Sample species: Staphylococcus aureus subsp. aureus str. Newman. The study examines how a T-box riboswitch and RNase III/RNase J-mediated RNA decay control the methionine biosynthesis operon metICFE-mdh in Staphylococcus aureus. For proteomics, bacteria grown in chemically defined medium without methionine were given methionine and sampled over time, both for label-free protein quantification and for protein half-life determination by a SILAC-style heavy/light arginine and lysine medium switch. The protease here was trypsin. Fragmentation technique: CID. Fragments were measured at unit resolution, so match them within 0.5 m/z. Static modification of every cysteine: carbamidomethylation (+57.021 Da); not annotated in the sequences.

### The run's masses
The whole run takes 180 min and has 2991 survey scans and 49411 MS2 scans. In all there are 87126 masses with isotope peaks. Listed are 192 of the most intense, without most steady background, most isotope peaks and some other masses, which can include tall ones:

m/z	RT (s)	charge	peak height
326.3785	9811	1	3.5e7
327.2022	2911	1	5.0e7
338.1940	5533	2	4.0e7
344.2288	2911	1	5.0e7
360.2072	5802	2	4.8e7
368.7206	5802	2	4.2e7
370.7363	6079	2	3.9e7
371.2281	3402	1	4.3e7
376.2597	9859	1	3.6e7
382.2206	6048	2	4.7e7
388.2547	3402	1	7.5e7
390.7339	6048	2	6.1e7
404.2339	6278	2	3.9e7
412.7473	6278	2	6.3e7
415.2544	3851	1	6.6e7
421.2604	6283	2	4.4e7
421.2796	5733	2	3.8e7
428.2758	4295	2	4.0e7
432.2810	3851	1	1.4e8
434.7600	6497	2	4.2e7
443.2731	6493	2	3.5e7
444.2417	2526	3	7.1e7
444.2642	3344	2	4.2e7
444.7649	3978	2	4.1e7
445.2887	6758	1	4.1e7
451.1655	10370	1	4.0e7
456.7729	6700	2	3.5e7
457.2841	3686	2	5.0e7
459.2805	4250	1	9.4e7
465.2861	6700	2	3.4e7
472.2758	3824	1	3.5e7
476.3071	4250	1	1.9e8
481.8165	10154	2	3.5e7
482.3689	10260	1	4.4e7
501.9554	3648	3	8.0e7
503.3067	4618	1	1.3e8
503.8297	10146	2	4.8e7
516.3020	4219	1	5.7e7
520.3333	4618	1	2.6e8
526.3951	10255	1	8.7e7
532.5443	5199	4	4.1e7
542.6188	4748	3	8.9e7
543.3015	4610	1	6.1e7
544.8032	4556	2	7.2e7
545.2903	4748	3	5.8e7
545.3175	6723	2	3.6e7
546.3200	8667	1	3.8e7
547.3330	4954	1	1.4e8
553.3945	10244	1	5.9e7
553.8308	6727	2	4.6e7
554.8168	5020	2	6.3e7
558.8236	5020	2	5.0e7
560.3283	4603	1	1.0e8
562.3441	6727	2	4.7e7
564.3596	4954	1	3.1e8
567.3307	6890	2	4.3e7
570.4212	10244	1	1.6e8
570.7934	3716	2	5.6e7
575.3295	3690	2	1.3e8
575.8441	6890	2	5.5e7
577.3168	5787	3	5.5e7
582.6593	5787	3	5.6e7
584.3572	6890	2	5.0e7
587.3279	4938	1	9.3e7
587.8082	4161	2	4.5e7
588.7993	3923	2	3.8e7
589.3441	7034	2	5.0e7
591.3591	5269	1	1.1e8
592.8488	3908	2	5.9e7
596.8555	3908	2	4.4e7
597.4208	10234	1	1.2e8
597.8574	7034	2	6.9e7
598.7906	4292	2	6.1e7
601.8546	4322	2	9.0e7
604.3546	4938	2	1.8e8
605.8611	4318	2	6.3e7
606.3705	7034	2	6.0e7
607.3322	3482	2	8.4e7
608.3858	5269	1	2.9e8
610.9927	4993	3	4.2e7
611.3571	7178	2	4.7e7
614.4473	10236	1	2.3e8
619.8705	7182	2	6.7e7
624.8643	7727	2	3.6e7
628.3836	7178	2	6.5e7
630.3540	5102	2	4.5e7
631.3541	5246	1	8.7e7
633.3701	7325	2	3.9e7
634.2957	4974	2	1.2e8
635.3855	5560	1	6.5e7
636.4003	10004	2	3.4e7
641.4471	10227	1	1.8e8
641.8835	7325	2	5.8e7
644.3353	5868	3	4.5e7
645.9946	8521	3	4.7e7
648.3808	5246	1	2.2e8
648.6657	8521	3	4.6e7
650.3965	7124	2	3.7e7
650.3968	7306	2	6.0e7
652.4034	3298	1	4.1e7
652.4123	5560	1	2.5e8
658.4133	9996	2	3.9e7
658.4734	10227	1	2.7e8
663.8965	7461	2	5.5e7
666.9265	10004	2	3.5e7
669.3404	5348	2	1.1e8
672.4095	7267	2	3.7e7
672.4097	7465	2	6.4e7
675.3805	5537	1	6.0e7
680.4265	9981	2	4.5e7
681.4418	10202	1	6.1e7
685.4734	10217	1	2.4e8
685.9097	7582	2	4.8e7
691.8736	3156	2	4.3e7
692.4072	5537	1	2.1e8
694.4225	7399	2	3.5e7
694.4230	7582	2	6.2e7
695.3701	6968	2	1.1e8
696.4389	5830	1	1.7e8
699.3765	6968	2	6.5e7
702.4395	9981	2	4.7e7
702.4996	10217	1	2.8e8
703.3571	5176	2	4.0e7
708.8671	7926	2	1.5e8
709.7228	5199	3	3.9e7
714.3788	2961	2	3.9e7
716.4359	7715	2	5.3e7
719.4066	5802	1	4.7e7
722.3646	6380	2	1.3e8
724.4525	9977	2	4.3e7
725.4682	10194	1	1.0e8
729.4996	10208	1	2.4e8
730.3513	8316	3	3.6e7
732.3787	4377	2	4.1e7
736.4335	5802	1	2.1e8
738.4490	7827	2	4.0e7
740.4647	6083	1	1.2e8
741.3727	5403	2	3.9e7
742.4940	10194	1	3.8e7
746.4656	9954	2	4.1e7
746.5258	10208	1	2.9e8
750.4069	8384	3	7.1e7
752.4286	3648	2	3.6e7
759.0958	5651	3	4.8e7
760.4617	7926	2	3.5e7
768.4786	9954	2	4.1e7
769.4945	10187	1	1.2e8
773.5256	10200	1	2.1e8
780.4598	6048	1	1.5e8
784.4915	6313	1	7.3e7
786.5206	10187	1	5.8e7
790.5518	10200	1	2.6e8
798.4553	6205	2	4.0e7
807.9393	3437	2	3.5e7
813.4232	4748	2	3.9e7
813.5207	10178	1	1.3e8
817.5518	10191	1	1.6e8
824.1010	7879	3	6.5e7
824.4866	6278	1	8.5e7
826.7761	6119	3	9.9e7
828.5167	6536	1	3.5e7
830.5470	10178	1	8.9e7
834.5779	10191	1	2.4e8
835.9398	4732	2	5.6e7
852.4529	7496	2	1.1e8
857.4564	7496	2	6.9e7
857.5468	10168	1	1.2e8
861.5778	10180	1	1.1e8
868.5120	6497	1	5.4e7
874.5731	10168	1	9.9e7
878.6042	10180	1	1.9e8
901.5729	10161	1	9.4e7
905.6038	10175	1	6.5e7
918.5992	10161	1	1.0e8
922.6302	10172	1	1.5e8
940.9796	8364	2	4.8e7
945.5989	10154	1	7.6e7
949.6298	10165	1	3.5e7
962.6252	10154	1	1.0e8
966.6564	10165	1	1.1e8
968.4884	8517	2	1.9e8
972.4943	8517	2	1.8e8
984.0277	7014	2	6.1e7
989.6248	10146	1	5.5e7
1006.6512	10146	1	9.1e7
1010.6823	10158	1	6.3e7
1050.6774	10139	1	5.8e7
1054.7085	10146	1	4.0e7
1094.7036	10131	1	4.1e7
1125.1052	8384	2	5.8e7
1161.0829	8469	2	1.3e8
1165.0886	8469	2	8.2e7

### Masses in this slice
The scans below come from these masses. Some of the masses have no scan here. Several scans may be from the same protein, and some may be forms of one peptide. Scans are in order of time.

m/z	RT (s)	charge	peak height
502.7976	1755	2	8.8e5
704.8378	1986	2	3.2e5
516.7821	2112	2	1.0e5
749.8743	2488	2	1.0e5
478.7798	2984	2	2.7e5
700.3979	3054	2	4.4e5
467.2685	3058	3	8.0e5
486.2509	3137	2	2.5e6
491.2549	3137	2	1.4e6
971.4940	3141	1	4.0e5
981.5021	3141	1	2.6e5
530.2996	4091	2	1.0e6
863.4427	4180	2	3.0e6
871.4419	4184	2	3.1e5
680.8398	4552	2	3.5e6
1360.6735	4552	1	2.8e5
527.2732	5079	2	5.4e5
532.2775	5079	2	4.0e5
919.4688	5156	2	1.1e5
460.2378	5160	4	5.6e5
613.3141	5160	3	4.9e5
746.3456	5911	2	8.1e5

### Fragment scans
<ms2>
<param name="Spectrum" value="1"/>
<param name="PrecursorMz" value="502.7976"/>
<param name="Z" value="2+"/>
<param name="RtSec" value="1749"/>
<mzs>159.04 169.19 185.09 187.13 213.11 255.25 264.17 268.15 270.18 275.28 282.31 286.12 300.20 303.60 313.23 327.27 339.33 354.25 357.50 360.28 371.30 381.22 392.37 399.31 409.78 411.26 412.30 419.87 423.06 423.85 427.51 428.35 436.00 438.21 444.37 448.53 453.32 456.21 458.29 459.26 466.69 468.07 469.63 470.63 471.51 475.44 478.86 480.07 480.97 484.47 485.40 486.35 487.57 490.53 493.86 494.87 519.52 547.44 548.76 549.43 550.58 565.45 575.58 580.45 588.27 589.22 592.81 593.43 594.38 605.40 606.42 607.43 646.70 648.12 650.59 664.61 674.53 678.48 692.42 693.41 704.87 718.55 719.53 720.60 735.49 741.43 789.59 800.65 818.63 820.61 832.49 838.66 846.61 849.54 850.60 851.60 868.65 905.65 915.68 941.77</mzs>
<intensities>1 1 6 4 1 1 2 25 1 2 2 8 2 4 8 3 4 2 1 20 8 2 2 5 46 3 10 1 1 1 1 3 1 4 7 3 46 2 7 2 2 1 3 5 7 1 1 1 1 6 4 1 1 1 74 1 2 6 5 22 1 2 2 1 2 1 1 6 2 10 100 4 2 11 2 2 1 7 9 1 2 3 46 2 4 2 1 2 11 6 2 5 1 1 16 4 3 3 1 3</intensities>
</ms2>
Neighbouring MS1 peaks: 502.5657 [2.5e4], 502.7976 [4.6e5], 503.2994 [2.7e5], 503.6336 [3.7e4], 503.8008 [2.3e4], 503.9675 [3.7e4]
Putative IDs: {"VSVLGHVQR[+10.0083]": "99%"}
Protein: ATP-dependent 6-phosphofructokinase (pfkA, A6QHN3)
Ion assignments: y5 606.42; parent-H2O(2+) 493.86; y6 719.53; y8(2+) 453.32; y7(2+) 409.78; b3-H2O 268.15; y4 549.43; y6(2+) 360.28; y7 818.63; y3 412.30; b7 692.42; y2 313.23; a4 371.30; b3 286.12; b6 593.43; b8 820.61; y1 185.09; b4 399.31; y5 M+1 607.43; b2 187.13; y8 905.65; a5 428.35; y6 M+1 720.60; a6 565.45; b6 M+1 594.38; b7 M+1 693.41; y4 M+1 550.58

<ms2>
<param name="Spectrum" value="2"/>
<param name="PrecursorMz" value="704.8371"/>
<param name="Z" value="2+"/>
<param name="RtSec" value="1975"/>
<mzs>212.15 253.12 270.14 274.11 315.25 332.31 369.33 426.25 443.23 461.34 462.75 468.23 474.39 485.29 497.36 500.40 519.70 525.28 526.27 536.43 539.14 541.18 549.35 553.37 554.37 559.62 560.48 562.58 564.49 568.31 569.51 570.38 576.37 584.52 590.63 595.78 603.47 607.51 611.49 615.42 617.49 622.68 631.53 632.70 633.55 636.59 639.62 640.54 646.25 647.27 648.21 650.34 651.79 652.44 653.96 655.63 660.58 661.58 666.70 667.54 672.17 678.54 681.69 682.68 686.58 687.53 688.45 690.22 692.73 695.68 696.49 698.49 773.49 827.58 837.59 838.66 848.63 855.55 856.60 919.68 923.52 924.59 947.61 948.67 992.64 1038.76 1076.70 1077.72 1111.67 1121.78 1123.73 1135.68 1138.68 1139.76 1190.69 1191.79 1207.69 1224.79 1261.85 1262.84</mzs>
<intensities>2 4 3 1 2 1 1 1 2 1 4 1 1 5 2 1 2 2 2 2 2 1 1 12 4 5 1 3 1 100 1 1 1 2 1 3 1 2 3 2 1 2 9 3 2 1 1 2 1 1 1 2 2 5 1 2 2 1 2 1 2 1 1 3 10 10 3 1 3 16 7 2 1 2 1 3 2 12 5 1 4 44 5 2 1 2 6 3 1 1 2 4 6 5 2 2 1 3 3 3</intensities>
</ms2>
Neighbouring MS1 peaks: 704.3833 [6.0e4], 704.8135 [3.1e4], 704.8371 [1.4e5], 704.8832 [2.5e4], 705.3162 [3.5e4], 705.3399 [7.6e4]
Putative IDs: {"SGEPNPESNQALR[+10.0083]": "99%"}
Protein: Probable transcriptional regulatory protein NWMN_0638 (NWMN_0638, A6QEX8)
Ion assignments: y10(2+) 568.31; y8 924.59; parent-H2O(2+) 695.68; b5 485.29; y10 1135.68; y5 611.49; b12 1224.79; y6 698.49; y7 827.58; y4 497.36

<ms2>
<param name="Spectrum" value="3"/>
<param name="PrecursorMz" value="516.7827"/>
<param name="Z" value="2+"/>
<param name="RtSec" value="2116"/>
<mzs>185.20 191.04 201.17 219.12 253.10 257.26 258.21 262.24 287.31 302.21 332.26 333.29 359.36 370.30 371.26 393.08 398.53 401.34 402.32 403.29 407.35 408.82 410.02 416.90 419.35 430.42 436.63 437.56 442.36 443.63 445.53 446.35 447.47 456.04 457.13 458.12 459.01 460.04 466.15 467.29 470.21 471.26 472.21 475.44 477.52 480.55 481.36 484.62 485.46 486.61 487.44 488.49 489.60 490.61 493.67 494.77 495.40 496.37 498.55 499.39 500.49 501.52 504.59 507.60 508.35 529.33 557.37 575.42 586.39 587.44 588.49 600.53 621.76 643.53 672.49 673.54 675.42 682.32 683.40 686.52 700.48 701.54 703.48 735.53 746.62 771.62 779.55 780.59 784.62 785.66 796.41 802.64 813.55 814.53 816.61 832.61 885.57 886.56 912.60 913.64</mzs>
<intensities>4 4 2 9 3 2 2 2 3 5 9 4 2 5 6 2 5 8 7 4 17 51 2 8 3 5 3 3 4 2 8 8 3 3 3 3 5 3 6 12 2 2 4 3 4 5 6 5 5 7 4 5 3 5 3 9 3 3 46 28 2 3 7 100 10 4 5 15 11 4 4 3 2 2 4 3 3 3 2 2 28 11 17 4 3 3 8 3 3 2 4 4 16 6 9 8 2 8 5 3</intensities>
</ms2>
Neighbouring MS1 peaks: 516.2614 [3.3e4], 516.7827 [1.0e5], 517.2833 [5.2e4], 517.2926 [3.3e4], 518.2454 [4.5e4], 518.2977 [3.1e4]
Putative IDs: {"TDIKEIADK": "99%"}
Protein: ATP-dependent 6-phosphofructokinase (pfkA, A6QHN3)
Ion assignments: parent-H2O(2+) 507.60; y7(2+) 408.82; b6 700.48; y6 703.48; y5 575.42; b6 M+1 701.54; y7 816.61; b8 886.56; y5-H2O 557.37; a3 302.21; y3 333.29; y2 262.24

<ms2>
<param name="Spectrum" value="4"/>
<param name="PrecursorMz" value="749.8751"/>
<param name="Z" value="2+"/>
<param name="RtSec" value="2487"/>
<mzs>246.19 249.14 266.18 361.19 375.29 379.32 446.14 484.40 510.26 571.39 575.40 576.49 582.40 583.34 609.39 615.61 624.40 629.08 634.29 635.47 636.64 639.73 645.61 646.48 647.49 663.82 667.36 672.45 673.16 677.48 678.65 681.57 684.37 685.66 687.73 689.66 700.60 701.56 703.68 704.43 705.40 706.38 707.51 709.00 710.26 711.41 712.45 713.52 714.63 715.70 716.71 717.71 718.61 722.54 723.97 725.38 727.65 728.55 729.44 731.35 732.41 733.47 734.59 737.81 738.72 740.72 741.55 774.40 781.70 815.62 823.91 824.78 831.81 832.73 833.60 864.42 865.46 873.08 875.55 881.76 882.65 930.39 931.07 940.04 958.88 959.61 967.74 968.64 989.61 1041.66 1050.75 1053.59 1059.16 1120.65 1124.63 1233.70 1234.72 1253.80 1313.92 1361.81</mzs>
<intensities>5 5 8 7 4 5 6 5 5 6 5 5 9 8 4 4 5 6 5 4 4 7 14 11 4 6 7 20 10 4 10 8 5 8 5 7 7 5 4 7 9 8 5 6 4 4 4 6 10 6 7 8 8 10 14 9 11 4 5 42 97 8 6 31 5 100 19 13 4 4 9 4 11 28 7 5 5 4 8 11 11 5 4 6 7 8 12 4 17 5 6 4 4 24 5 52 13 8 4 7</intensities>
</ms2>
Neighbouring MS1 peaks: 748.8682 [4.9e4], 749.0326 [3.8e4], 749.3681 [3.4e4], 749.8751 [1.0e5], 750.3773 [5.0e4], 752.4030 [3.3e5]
Putative IDs: {"HQLMNTQSIAEAR": "99%"}
Protein: Probable tRNA-dihydrouridine synthase (dus, P67716)
Ion assignments: parent-H2O(2+) 740.72; y11 1233.70; y10 1120.65; y12-H2O(2+) 672.45; y9 989.61; y7 774.40; y11 M+1 1234.72; y6 646.48; b6 725.38; b2 266.18; y8 875.55; b11 1253.80; y12 1361.81; y2 246.19; b5 624.40; b2-NH3 249.14; b10 1124.63; b4 510.26; b3 379.32; b9 1053.59; y3 375.29; y6 M+1 647.49

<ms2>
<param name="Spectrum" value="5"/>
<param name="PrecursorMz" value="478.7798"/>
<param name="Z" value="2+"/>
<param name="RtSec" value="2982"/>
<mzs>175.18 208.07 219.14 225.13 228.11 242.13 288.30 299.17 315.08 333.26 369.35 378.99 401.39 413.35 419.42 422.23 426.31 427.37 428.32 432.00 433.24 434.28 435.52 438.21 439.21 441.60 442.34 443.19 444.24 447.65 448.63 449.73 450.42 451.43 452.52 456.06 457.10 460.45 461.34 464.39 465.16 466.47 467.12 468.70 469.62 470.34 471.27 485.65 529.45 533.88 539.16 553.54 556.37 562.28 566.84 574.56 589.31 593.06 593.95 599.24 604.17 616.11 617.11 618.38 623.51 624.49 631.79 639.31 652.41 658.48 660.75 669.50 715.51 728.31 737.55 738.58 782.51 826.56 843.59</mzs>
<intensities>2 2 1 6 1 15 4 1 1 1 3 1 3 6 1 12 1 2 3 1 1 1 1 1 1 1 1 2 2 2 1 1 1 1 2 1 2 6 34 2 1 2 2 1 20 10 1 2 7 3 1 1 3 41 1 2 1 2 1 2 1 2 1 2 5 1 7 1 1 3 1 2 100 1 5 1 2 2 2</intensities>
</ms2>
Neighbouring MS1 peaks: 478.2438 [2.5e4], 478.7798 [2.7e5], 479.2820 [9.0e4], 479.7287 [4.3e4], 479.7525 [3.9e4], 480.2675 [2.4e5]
Putative IDs: {"LQGEQLLR": "99%"}
Protein: Capsular polysaccharide synthesis enzyme CapF (capF, A0A0H3KDF0)
Ion assignments: y6 715.51; parent-H2O(2+) 469.62; b2 242.13; y7(2+) 422.23; y4 529.45; y7-H2O(2+) 413.35; b2-NH3 225.13; y2 288.30; b4 428.32; y5 658.48; y3 401.39; b5 556.37; y7 843.59; b7 782.51

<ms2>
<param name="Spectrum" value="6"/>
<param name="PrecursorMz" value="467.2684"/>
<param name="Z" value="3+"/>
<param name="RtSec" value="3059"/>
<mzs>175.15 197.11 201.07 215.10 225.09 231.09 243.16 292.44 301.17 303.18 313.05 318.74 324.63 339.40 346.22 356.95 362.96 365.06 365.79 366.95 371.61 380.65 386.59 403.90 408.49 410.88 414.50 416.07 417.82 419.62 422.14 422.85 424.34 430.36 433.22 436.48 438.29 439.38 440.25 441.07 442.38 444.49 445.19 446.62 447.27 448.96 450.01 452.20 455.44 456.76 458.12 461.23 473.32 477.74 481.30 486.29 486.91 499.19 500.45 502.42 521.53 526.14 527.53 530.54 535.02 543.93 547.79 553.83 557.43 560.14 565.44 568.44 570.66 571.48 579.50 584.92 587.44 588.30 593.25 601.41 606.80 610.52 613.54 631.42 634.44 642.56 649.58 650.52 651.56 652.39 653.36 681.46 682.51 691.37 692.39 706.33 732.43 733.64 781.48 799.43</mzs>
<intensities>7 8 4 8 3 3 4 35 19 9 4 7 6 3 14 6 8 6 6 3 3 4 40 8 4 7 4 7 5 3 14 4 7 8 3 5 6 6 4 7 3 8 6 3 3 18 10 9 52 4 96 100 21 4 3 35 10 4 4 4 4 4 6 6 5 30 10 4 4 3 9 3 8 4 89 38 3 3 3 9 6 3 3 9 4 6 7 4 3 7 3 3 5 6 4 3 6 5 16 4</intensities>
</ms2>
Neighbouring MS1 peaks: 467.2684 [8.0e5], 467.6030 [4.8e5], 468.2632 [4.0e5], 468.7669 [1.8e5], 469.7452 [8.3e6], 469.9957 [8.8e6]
Putative IDs: {"EIADKIEQGIKR": "99%"}
Protein: ATP-dependent 6-phosphofructokinase (pfkA, A6QHN3)
Ion assignments: parent-H2O(3+) 461.23; y10(2+) 579.50; b8-H2O(2+) or y4-H2O 455.44; y10(3+) 386.59; y8(2+) 486.29; y9(2+) 543.93; y4 473.32; y5(2+) 301.17; b7-H2O 781.48; y7(2+) 422.14; y5 601.41; y2 303.18; a2 or b4(2+) 215.10; y9(3+) 362.96; y1 175.15; b2 243.16; b7 799.43

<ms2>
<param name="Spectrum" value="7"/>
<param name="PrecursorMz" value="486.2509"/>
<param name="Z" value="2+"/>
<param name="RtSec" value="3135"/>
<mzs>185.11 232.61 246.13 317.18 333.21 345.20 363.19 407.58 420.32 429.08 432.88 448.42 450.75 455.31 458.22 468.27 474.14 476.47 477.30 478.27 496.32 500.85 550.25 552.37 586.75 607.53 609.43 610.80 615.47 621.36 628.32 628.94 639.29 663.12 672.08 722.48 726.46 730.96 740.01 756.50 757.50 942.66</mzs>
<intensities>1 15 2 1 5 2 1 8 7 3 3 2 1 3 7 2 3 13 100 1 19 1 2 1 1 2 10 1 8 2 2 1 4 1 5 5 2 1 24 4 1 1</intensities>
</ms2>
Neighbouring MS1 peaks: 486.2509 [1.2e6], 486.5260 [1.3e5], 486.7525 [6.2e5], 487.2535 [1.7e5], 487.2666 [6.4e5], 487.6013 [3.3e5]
Putative IDs: {"GGTFLYSAR": "99%"}
Protein: ATP-dependent 6-phosphofructokinase (pfkA, A6QHN3)
Ion assignments: parent-H2O(2+) 477.30; y4 496.32; b5 476.47; y5 609.43; y7-H2O(2+) 420.32; b5-H2O 458.22; y3 333.21; b6 639.29; y6 756.50; b4-H2O 345.20; b4 363.19; y6 M+1 757.50

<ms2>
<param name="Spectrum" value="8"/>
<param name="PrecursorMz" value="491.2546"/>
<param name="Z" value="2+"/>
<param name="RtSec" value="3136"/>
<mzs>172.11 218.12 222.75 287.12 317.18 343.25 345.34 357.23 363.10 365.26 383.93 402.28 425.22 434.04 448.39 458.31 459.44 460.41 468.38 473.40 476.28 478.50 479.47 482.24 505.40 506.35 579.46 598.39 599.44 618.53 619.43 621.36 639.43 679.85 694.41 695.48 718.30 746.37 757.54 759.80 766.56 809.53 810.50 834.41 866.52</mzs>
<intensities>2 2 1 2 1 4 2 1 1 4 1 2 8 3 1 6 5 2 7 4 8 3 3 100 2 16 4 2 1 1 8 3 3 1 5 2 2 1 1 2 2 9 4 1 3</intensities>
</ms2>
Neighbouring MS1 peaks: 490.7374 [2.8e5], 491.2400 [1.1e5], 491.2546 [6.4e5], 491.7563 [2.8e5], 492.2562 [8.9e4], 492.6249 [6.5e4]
Compared with scan 7, the neutral mass is about 10.01 Da heavier. Shared peaks include scan 7's b5 and b6. Shifted by that mass: that scan's y3 to 343.25, y4 to 506.35, y5 to 619.43, y6 to 766.56.
Putative IDs: {"GGTFLYSAR[+10.0083]": "99%"}
Protein: ATP-dependent 6-phosphofructokinase (pfkA, A6QHN3)
Ion assignments: parent-H2O(2+) 482.24; y4 506.35; b5 476.28; y5 619.43; b5-H2O 458.31; y3 343.25; b6-H2O 621.36; b6 639.43; b4-H2O 345.34; y6 766.56

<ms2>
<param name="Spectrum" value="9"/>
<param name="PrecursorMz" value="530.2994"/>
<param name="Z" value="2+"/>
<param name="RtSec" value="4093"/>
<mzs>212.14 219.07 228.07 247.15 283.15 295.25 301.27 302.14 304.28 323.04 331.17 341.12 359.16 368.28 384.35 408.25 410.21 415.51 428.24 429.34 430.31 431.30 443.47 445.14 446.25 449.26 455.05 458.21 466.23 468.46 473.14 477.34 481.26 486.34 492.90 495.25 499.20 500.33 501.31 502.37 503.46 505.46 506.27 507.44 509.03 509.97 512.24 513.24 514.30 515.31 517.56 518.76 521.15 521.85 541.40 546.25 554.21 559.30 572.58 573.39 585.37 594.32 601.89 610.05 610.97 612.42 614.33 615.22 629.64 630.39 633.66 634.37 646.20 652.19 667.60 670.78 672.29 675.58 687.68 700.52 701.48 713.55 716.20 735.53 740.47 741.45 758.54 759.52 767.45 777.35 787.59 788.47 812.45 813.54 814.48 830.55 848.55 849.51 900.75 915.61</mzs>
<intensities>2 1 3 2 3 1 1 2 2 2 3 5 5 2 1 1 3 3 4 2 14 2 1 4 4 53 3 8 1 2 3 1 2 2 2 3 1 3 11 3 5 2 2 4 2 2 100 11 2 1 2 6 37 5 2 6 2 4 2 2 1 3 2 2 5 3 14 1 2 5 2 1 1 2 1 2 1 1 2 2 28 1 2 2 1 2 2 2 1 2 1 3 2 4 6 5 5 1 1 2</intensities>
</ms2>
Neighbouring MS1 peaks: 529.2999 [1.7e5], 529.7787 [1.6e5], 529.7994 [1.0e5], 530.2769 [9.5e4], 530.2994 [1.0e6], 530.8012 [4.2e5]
Putative IDs: {"GSTLSIAFAGK[+8.0142]": "99%"}
Protein: Iron-sulfur cluster assembly SufBD family protein SAV0846 (SAV0846, Q99VF9)
Ion assignments: y9-H2O(2+) 449.26; parent-H2O(2+) 521.15; y7 701.48; y6 614.33; y4 430.31; y5 501.31; y8 814.48; b9 848.55; b4-H2O 341.12; b9-H2O 830.55; b4 359.16; b7 630.39; b5 446.25; b6 559.30; b5-H2O 428.24; b7-H2O 612.42; y5 M+1 502.37; y3 283.15; b3-H2O 228.07; a4 331.17; y2 212.14; b8-H2O 759.52; y4 M+1 431.30; b9 M+1 849.51; y6 M+1 615.22

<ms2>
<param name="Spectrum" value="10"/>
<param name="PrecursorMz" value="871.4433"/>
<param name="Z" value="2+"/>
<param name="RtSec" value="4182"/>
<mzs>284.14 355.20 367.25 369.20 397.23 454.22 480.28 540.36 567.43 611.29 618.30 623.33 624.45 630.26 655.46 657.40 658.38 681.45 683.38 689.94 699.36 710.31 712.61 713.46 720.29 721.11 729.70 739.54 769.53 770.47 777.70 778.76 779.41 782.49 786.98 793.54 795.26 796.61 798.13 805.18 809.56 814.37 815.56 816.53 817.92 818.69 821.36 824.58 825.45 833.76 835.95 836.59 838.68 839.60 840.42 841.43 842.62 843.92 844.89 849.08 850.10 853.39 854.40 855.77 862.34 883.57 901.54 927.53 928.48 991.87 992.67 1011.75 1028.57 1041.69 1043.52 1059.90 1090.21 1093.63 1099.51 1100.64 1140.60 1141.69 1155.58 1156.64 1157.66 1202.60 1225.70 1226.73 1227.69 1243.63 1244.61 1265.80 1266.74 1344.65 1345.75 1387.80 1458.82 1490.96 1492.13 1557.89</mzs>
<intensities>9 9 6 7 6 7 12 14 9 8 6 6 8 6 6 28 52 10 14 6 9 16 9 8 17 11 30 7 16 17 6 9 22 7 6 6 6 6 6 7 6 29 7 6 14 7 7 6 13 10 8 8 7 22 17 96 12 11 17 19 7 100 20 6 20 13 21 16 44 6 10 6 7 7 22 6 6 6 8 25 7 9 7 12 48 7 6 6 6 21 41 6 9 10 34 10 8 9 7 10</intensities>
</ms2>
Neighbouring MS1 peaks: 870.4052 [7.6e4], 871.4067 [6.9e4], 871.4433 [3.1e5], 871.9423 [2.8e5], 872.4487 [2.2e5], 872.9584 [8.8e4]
Putative IDs: {"IAVLTSGGDSPGM[+15.9949]NAAVR[+10.0083]": "90%", "IAVLTSGGDSP[+15.9949]GMNAAVR[+10.0083]": "5%"}
The site of the modification is ambiguous.
Protein: ATP-dependent 6-phosphofructokinase (pfkA, A6QHN3)
Ion assignments, assuming the first: y8 841.43; y12 1157.66; y9 928.48; y13 1244.61; y14 1345.75; y15(2+) 729.70; b9 814.37; y11 1100.64; y16(2+) 779.41; y10 1043.52; b10 901.54; parent-H2O(2+) 862.34; y5 540.36; b10-H2O 883.57; b5-H2O 480.28; y8 M+1 842.62; b8-H2O 681.45; y16 or b17 1557.89; b15 1387.80; y3 355.20; b6-H2O 567.43; y2 or b3 284.14; b8 699.36; y15 or b16 1458.82; b7-H2O 624.45; b13 1202.60; b9 M+1 815.56; y12-NH3 1140.60; b9-H2O 796.61; b4 397.23

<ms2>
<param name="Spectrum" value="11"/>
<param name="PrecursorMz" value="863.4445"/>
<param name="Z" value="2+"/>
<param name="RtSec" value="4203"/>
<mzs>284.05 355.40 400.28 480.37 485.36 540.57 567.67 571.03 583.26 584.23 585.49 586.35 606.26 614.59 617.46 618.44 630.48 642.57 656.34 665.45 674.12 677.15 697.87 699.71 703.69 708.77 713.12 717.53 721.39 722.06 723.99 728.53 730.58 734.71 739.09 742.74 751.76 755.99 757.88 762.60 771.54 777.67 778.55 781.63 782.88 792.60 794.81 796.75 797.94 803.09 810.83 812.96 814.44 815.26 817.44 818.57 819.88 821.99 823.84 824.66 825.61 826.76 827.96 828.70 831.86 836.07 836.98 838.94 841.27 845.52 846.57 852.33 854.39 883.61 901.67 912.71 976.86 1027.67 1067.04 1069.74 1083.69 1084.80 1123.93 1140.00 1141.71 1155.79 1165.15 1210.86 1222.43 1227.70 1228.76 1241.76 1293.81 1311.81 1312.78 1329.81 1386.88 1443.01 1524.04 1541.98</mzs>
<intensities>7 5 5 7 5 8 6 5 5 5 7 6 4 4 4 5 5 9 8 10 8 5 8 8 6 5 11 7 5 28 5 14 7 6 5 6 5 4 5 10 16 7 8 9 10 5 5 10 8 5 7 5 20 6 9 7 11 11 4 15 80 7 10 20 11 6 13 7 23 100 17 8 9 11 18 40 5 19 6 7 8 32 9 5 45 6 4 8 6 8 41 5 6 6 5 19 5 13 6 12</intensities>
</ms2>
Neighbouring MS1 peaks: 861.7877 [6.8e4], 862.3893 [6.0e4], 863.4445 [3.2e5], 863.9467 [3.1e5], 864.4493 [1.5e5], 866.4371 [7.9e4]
Against scan 10, the neutral mass is about 16.00 Da lighter. Shared peaks include that scan's b8, b10, y3 and y5. Moved by the same mass: that scan's y8 to 825.61, y9 to 912.71, y10 to 1027.67, y11 to 1084.80, y12 to 1141.71.
Putative IDs: {"IAVLTSGGDSPGMNAAVR[+10.0083]": "99%"}
Protein: ATP-dependent 6-phosphofructokinase (pfkA, A6QHN3)
Ion assignments: y8 825.61; y12 1141.71; y13 1228.76; y9 912.71; y11 1084.80; y15(2+) 722.06; y10 1027.67; y14 1329.81; b10 901.67; y16(2+) 771.54; y7 728.53; y15 or b16 1443.01; y16 or b17 1541.98; b10-H2O 883.61; y15-H2O(2+) 713.12; y14(2+) 665.45; y16-H2O(2+) 762.60; b7 642.57; b8 699.71; y5 540.57; b6 585.49; y8 M+1 826.76; b6-H2O 567.67; y14-H2O 1311.81; y3 355.40; a7 614.59

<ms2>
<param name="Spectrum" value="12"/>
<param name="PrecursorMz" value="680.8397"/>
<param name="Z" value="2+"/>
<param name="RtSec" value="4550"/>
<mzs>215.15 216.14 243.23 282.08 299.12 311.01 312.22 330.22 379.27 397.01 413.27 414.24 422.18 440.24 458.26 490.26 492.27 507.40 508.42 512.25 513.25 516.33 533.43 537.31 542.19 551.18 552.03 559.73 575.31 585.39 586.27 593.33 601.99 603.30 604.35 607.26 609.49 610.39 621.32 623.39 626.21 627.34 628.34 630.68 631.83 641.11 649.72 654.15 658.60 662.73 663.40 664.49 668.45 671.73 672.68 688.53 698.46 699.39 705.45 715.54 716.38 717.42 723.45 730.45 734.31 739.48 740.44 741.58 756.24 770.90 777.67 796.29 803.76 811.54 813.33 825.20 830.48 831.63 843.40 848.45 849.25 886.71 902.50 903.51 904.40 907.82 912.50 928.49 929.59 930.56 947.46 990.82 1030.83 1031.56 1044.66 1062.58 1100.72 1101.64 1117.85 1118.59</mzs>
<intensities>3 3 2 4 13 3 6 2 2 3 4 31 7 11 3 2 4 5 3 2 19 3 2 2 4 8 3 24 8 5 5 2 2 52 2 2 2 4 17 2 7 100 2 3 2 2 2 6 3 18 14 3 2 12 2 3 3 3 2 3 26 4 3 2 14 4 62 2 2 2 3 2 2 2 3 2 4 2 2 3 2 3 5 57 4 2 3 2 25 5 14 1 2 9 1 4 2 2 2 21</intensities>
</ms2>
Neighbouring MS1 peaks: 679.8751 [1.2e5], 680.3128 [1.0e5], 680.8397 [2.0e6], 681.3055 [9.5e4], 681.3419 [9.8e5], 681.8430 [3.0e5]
Putative IDs: {"ELSQYINVDNR[+10.0083]": "99%"}
Protein: ATP-dependent 6-phosphofructokinase (pfkA, A6QHN3)
Ion assignments: y5 627.34; y6 740.44; y7 903.51; b5-H2O 603.30; y3 414.24; b6-H2O 716.38; b8-H2O 929.59; y9(2+) 559.73; y9 1118.59; y4 513.25; b5 621.32; b8 947.46; b6 734.31; y2 299.12; parent-H2O(2+) 671.73; b4-H2O 440.24; y8 1031.56; b3-H2O 312.22; b7-H2O 830.48; y7 M+1 904.40; b9 1062.58; y5-NH3 610.39; b4 458.26; b7 848.45; a2 215.15; y8(2+) 516.33; y6-NH3 723.45; y5 M+1 628.34; b2 243.23; b3 330.22; b7-H2O M+1 831.63; b7 M+1 849.25; y6 M+1 741.58

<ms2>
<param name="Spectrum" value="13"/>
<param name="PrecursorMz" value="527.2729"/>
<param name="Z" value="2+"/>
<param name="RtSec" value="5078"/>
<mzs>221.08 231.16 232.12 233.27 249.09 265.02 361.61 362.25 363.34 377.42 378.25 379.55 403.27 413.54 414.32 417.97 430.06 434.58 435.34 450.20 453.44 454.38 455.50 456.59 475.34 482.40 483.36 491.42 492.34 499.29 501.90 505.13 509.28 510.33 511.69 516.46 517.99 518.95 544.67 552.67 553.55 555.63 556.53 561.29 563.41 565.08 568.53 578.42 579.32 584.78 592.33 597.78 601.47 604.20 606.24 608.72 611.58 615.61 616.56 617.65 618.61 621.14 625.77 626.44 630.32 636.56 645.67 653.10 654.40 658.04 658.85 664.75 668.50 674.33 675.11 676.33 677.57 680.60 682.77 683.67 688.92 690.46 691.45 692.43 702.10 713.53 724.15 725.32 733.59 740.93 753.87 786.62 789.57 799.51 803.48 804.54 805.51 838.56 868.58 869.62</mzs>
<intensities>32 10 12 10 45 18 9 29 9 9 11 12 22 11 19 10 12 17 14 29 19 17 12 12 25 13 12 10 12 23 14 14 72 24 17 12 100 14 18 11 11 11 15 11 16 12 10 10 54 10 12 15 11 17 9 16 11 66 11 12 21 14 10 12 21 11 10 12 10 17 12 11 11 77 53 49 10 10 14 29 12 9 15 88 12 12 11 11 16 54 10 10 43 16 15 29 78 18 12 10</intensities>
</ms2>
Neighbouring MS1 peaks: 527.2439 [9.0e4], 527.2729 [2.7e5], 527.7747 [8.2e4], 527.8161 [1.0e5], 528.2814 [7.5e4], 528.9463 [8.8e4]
Putative IDs: {"TFIIEAM[+15.9949]GR": "99%"}
Protein: ATP-dependent 6-phosphofructokinase (pfkA, A6QHN3)
Ion assignments: parent-H2O(2+) 517.99; y6 692.43; y7 805.51; y5 579.32; b2 249.09; a2 221.08; b3 362.25; y4 450.20; b4 475.34; y2 232.12; b2-H2O 231.16; b3 M+1 363.34

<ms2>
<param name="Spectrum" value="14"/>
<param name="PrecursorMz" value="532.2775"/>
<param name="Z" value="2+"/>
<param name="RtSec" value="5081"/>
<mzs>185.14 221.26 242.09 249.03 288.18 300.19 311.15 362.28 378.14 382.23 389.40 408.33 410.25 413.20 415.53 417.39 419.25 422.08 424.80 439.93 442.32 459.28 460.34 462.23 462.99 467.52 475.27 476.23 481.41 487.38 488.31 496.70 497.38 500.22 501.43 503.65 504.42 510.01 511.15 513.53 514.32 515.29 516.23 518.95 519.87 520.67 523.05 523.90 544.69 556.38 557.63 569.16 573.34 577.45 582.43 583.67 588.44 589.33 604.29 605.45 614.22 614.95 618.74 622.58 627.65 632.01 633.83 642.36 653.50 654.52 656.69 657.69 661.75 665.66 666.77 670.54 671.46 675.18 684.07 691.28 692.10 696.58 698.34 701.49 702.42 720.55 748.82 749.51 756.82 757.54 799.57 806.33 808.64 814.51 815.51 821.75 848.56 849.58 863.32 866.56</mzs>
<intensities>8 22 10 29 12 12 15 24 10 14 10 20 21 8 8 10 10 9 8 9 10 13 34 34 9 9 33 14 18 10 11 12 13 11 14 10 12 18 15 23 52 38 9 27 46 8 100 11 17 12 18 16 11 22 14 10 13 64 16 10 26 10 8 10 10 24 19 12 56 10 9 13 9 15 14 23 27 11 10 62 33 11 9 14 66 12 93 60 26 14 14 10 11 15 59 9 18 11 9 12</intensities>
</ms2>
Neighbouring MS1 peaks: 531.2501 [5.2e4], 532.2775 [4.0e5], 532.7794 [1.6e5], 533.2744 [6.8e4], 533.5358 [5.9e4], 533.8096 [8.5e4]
Relative to scan 13, the neutral mass is about 10.01 Da heavier. Recurring here: scan 13's b3 and b4. Moved by the same mass: scan 13's y4 to 460.34, y5 to 589.33, y6 to 702.42, y7 to 815.51.
Putative IDs: {"TFIIEAM[+15.9949]GR[+10.0083]": "99%"}
Protein: ATP-dependent 6-phosphofructokinase (pfkA, A6QHN3)
Ion assignments: parent-H2O(2+) 523.05; y6 702.42; y5 589.33; y7 815.51; y4 460.34; b4 475.27; b3 362.28; a2 221.26; b4 M+1 476.23; y1 185.14

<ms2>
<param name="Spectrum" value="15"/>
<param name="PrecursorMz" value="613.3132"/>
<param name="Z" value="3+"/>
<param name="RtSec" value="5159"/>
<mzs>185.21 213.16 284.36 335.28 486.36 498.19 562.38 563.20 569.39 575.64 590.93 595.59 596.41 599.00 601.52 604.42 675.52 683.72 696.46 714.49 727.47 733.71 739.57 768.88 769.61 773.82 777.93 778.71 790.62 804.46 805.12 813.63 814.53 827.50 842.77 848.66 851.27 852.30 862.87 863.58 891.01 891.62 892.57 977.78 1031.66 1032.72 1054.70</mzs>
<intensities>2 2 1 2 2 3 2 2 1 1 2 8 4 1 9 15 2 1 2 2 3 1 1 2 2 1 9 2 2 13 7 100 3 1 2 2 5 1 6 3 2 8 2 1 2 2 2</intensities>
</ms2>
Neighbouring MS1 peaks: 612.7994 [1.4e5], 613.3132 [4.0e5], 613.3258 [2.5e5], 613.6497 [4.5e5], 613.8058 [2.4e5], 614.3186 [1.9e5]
Putative IDs: {"IVATSFDEIFDGK[+8.0142]DHK[+8.0142]": "99%"}
Protein: ATP-dependent 6-phosphofructokinase (pfkA, A6QHN3)
Ion assignments: y14(2+) 813.63; y14-H2O(2+) 804.46; b6-H2O or y10-H2O(2+) 601.52; y13(2+) 777.93; y12(2+) 727.47; b8 863.58; b2 213.16; b15(2+) 842.77

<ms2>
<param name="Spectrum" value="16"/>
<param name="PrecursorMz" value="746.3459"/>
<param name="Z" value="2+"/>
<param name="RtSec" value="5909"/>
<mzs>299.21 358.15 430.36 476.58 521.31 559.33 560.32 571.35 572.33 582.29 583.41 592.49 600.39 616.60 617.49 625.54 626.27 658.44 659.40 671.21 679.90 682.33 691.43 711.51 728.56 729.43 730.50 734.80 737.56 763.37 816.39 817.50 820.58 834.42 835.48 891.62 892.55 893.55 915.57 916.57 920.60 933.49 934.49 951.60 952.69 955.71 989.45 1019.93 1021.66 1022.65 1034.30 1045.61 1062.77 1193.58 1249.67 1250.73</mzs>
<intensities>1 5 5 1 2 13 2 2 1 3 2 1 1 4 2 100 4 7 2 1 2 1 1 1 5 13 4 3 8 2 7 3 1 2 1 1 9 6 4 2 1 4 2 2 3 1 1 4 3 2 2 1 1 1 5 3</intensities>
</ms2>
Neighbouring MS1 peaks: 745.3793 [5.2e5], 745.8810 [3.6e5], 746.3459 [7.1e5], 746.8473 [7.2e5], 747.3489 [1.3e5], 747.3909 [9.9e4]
Putative IDs: {"ELPMEYAVEMNR[+10.0083]": "99%"}
Protein: Iron-sulfur cluster assembly SufBD family protein SAV0846 (SAV0846, Q99VF9)
Ion assignments: y10(2+) 625.54; y6 729.43; y4 559.33; y7 892.55; parent-H2O(2+) 737.56; y5 658.44; b7-H2O 816.39; y7 M+1 893.55; y3 430.36; y10 1249.67; y6 M+1 730.50; b8-H2O 915.57; b8 933.49; y8 1021.66; y10 M+1 1250.73; b5-H2O 582.29; y4 M+1 560.32; b8 M+1 934.49; b6 763.37; b8-H2O M+1 916.57; y8 M+1 1022.65; y5 M+1 659.40; b10 1193.58

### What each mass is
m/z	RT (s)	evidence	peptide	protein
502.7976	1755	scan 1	VSVLGHVQR[+10.0083]	pfkA
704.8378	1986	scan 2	SGEPNPESNQALR[+10.0083]	NWMN_0638
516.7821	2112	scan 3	TDIKEIADK	pfkA
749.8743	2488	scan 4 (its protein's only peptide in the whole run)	HQLMNTQSIAEAR	dus (rests on one peptide)
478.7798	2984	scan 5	LQGEQLLR	capF
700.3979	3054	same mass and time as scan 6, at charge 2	EIADKIEQGIKR	pfkA
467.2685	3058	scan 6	EIADKIEQGIKR	pfkA
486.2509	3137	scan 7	GGTFLYSAR	pfkA
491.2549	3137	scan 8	GGTFLYSAR[+10.0083]	pfkA
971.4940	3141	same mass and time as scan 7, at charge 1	GGTFLYSAR	pfkA
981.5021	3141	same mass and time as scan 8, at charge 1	GGTFLYSAR[+10.0083]	pfkA
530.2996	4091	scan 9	GSTLSIAFAGK[+8.0142]	SAV0846
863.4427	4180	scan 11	IAVLTSGGDSPGMNAAVR[+10.0083]	pfkA
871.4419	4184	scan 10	IAVLTSGGDSPGM[+15.9949]NAAVR[+10.0083] (site uncertain)	pfkA
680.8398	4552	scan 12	ELSQYINVDNR[+10.0083]	pfkA
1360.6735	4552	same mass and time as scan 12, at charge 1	ELSQYINVDNR[+10.0083]	pfkA
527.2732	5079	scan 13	TFIIEAM[+15.9949]GR	pfkA
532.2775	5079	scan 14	TFIIEAM[+15.9949]GR[+10.0083]	pfkA
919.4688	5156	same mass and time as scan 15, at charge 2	IVATSFDEIFDGK[+8.0142]DHK[+8.0142]	pfkA
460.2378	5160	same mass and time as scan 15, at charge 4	IVATSFDEIFDGK[+8.0142]DHK[+8.0142]	pfkA
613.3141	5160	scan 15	IVATSFDEIFDGK[+8.0142]DHK[+8.0142]	pfkA
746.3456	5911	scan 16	ELPMEYAVEMNR[+10.0083]	SAV0846

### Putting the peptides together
- Scans 1, 3, 6, 7, 8, 10, 11, 12, 13, 14 and 15: 8 peptides of ATP-dependent 6-phosphofructokinase (pfkA, A6QHN3). These scans cover residues 4-21, 64-72, 165-173, 198-213, 235-254 and 293-308 of its 322 residues.
- Scans 9 and 16: 2 peptides of Iron-sulfur cluster assembly SufBD family protein SAV0846 (SAV0846, Q99VF9). These scans cover residues 311-321 and 443-454 of its 465 residues.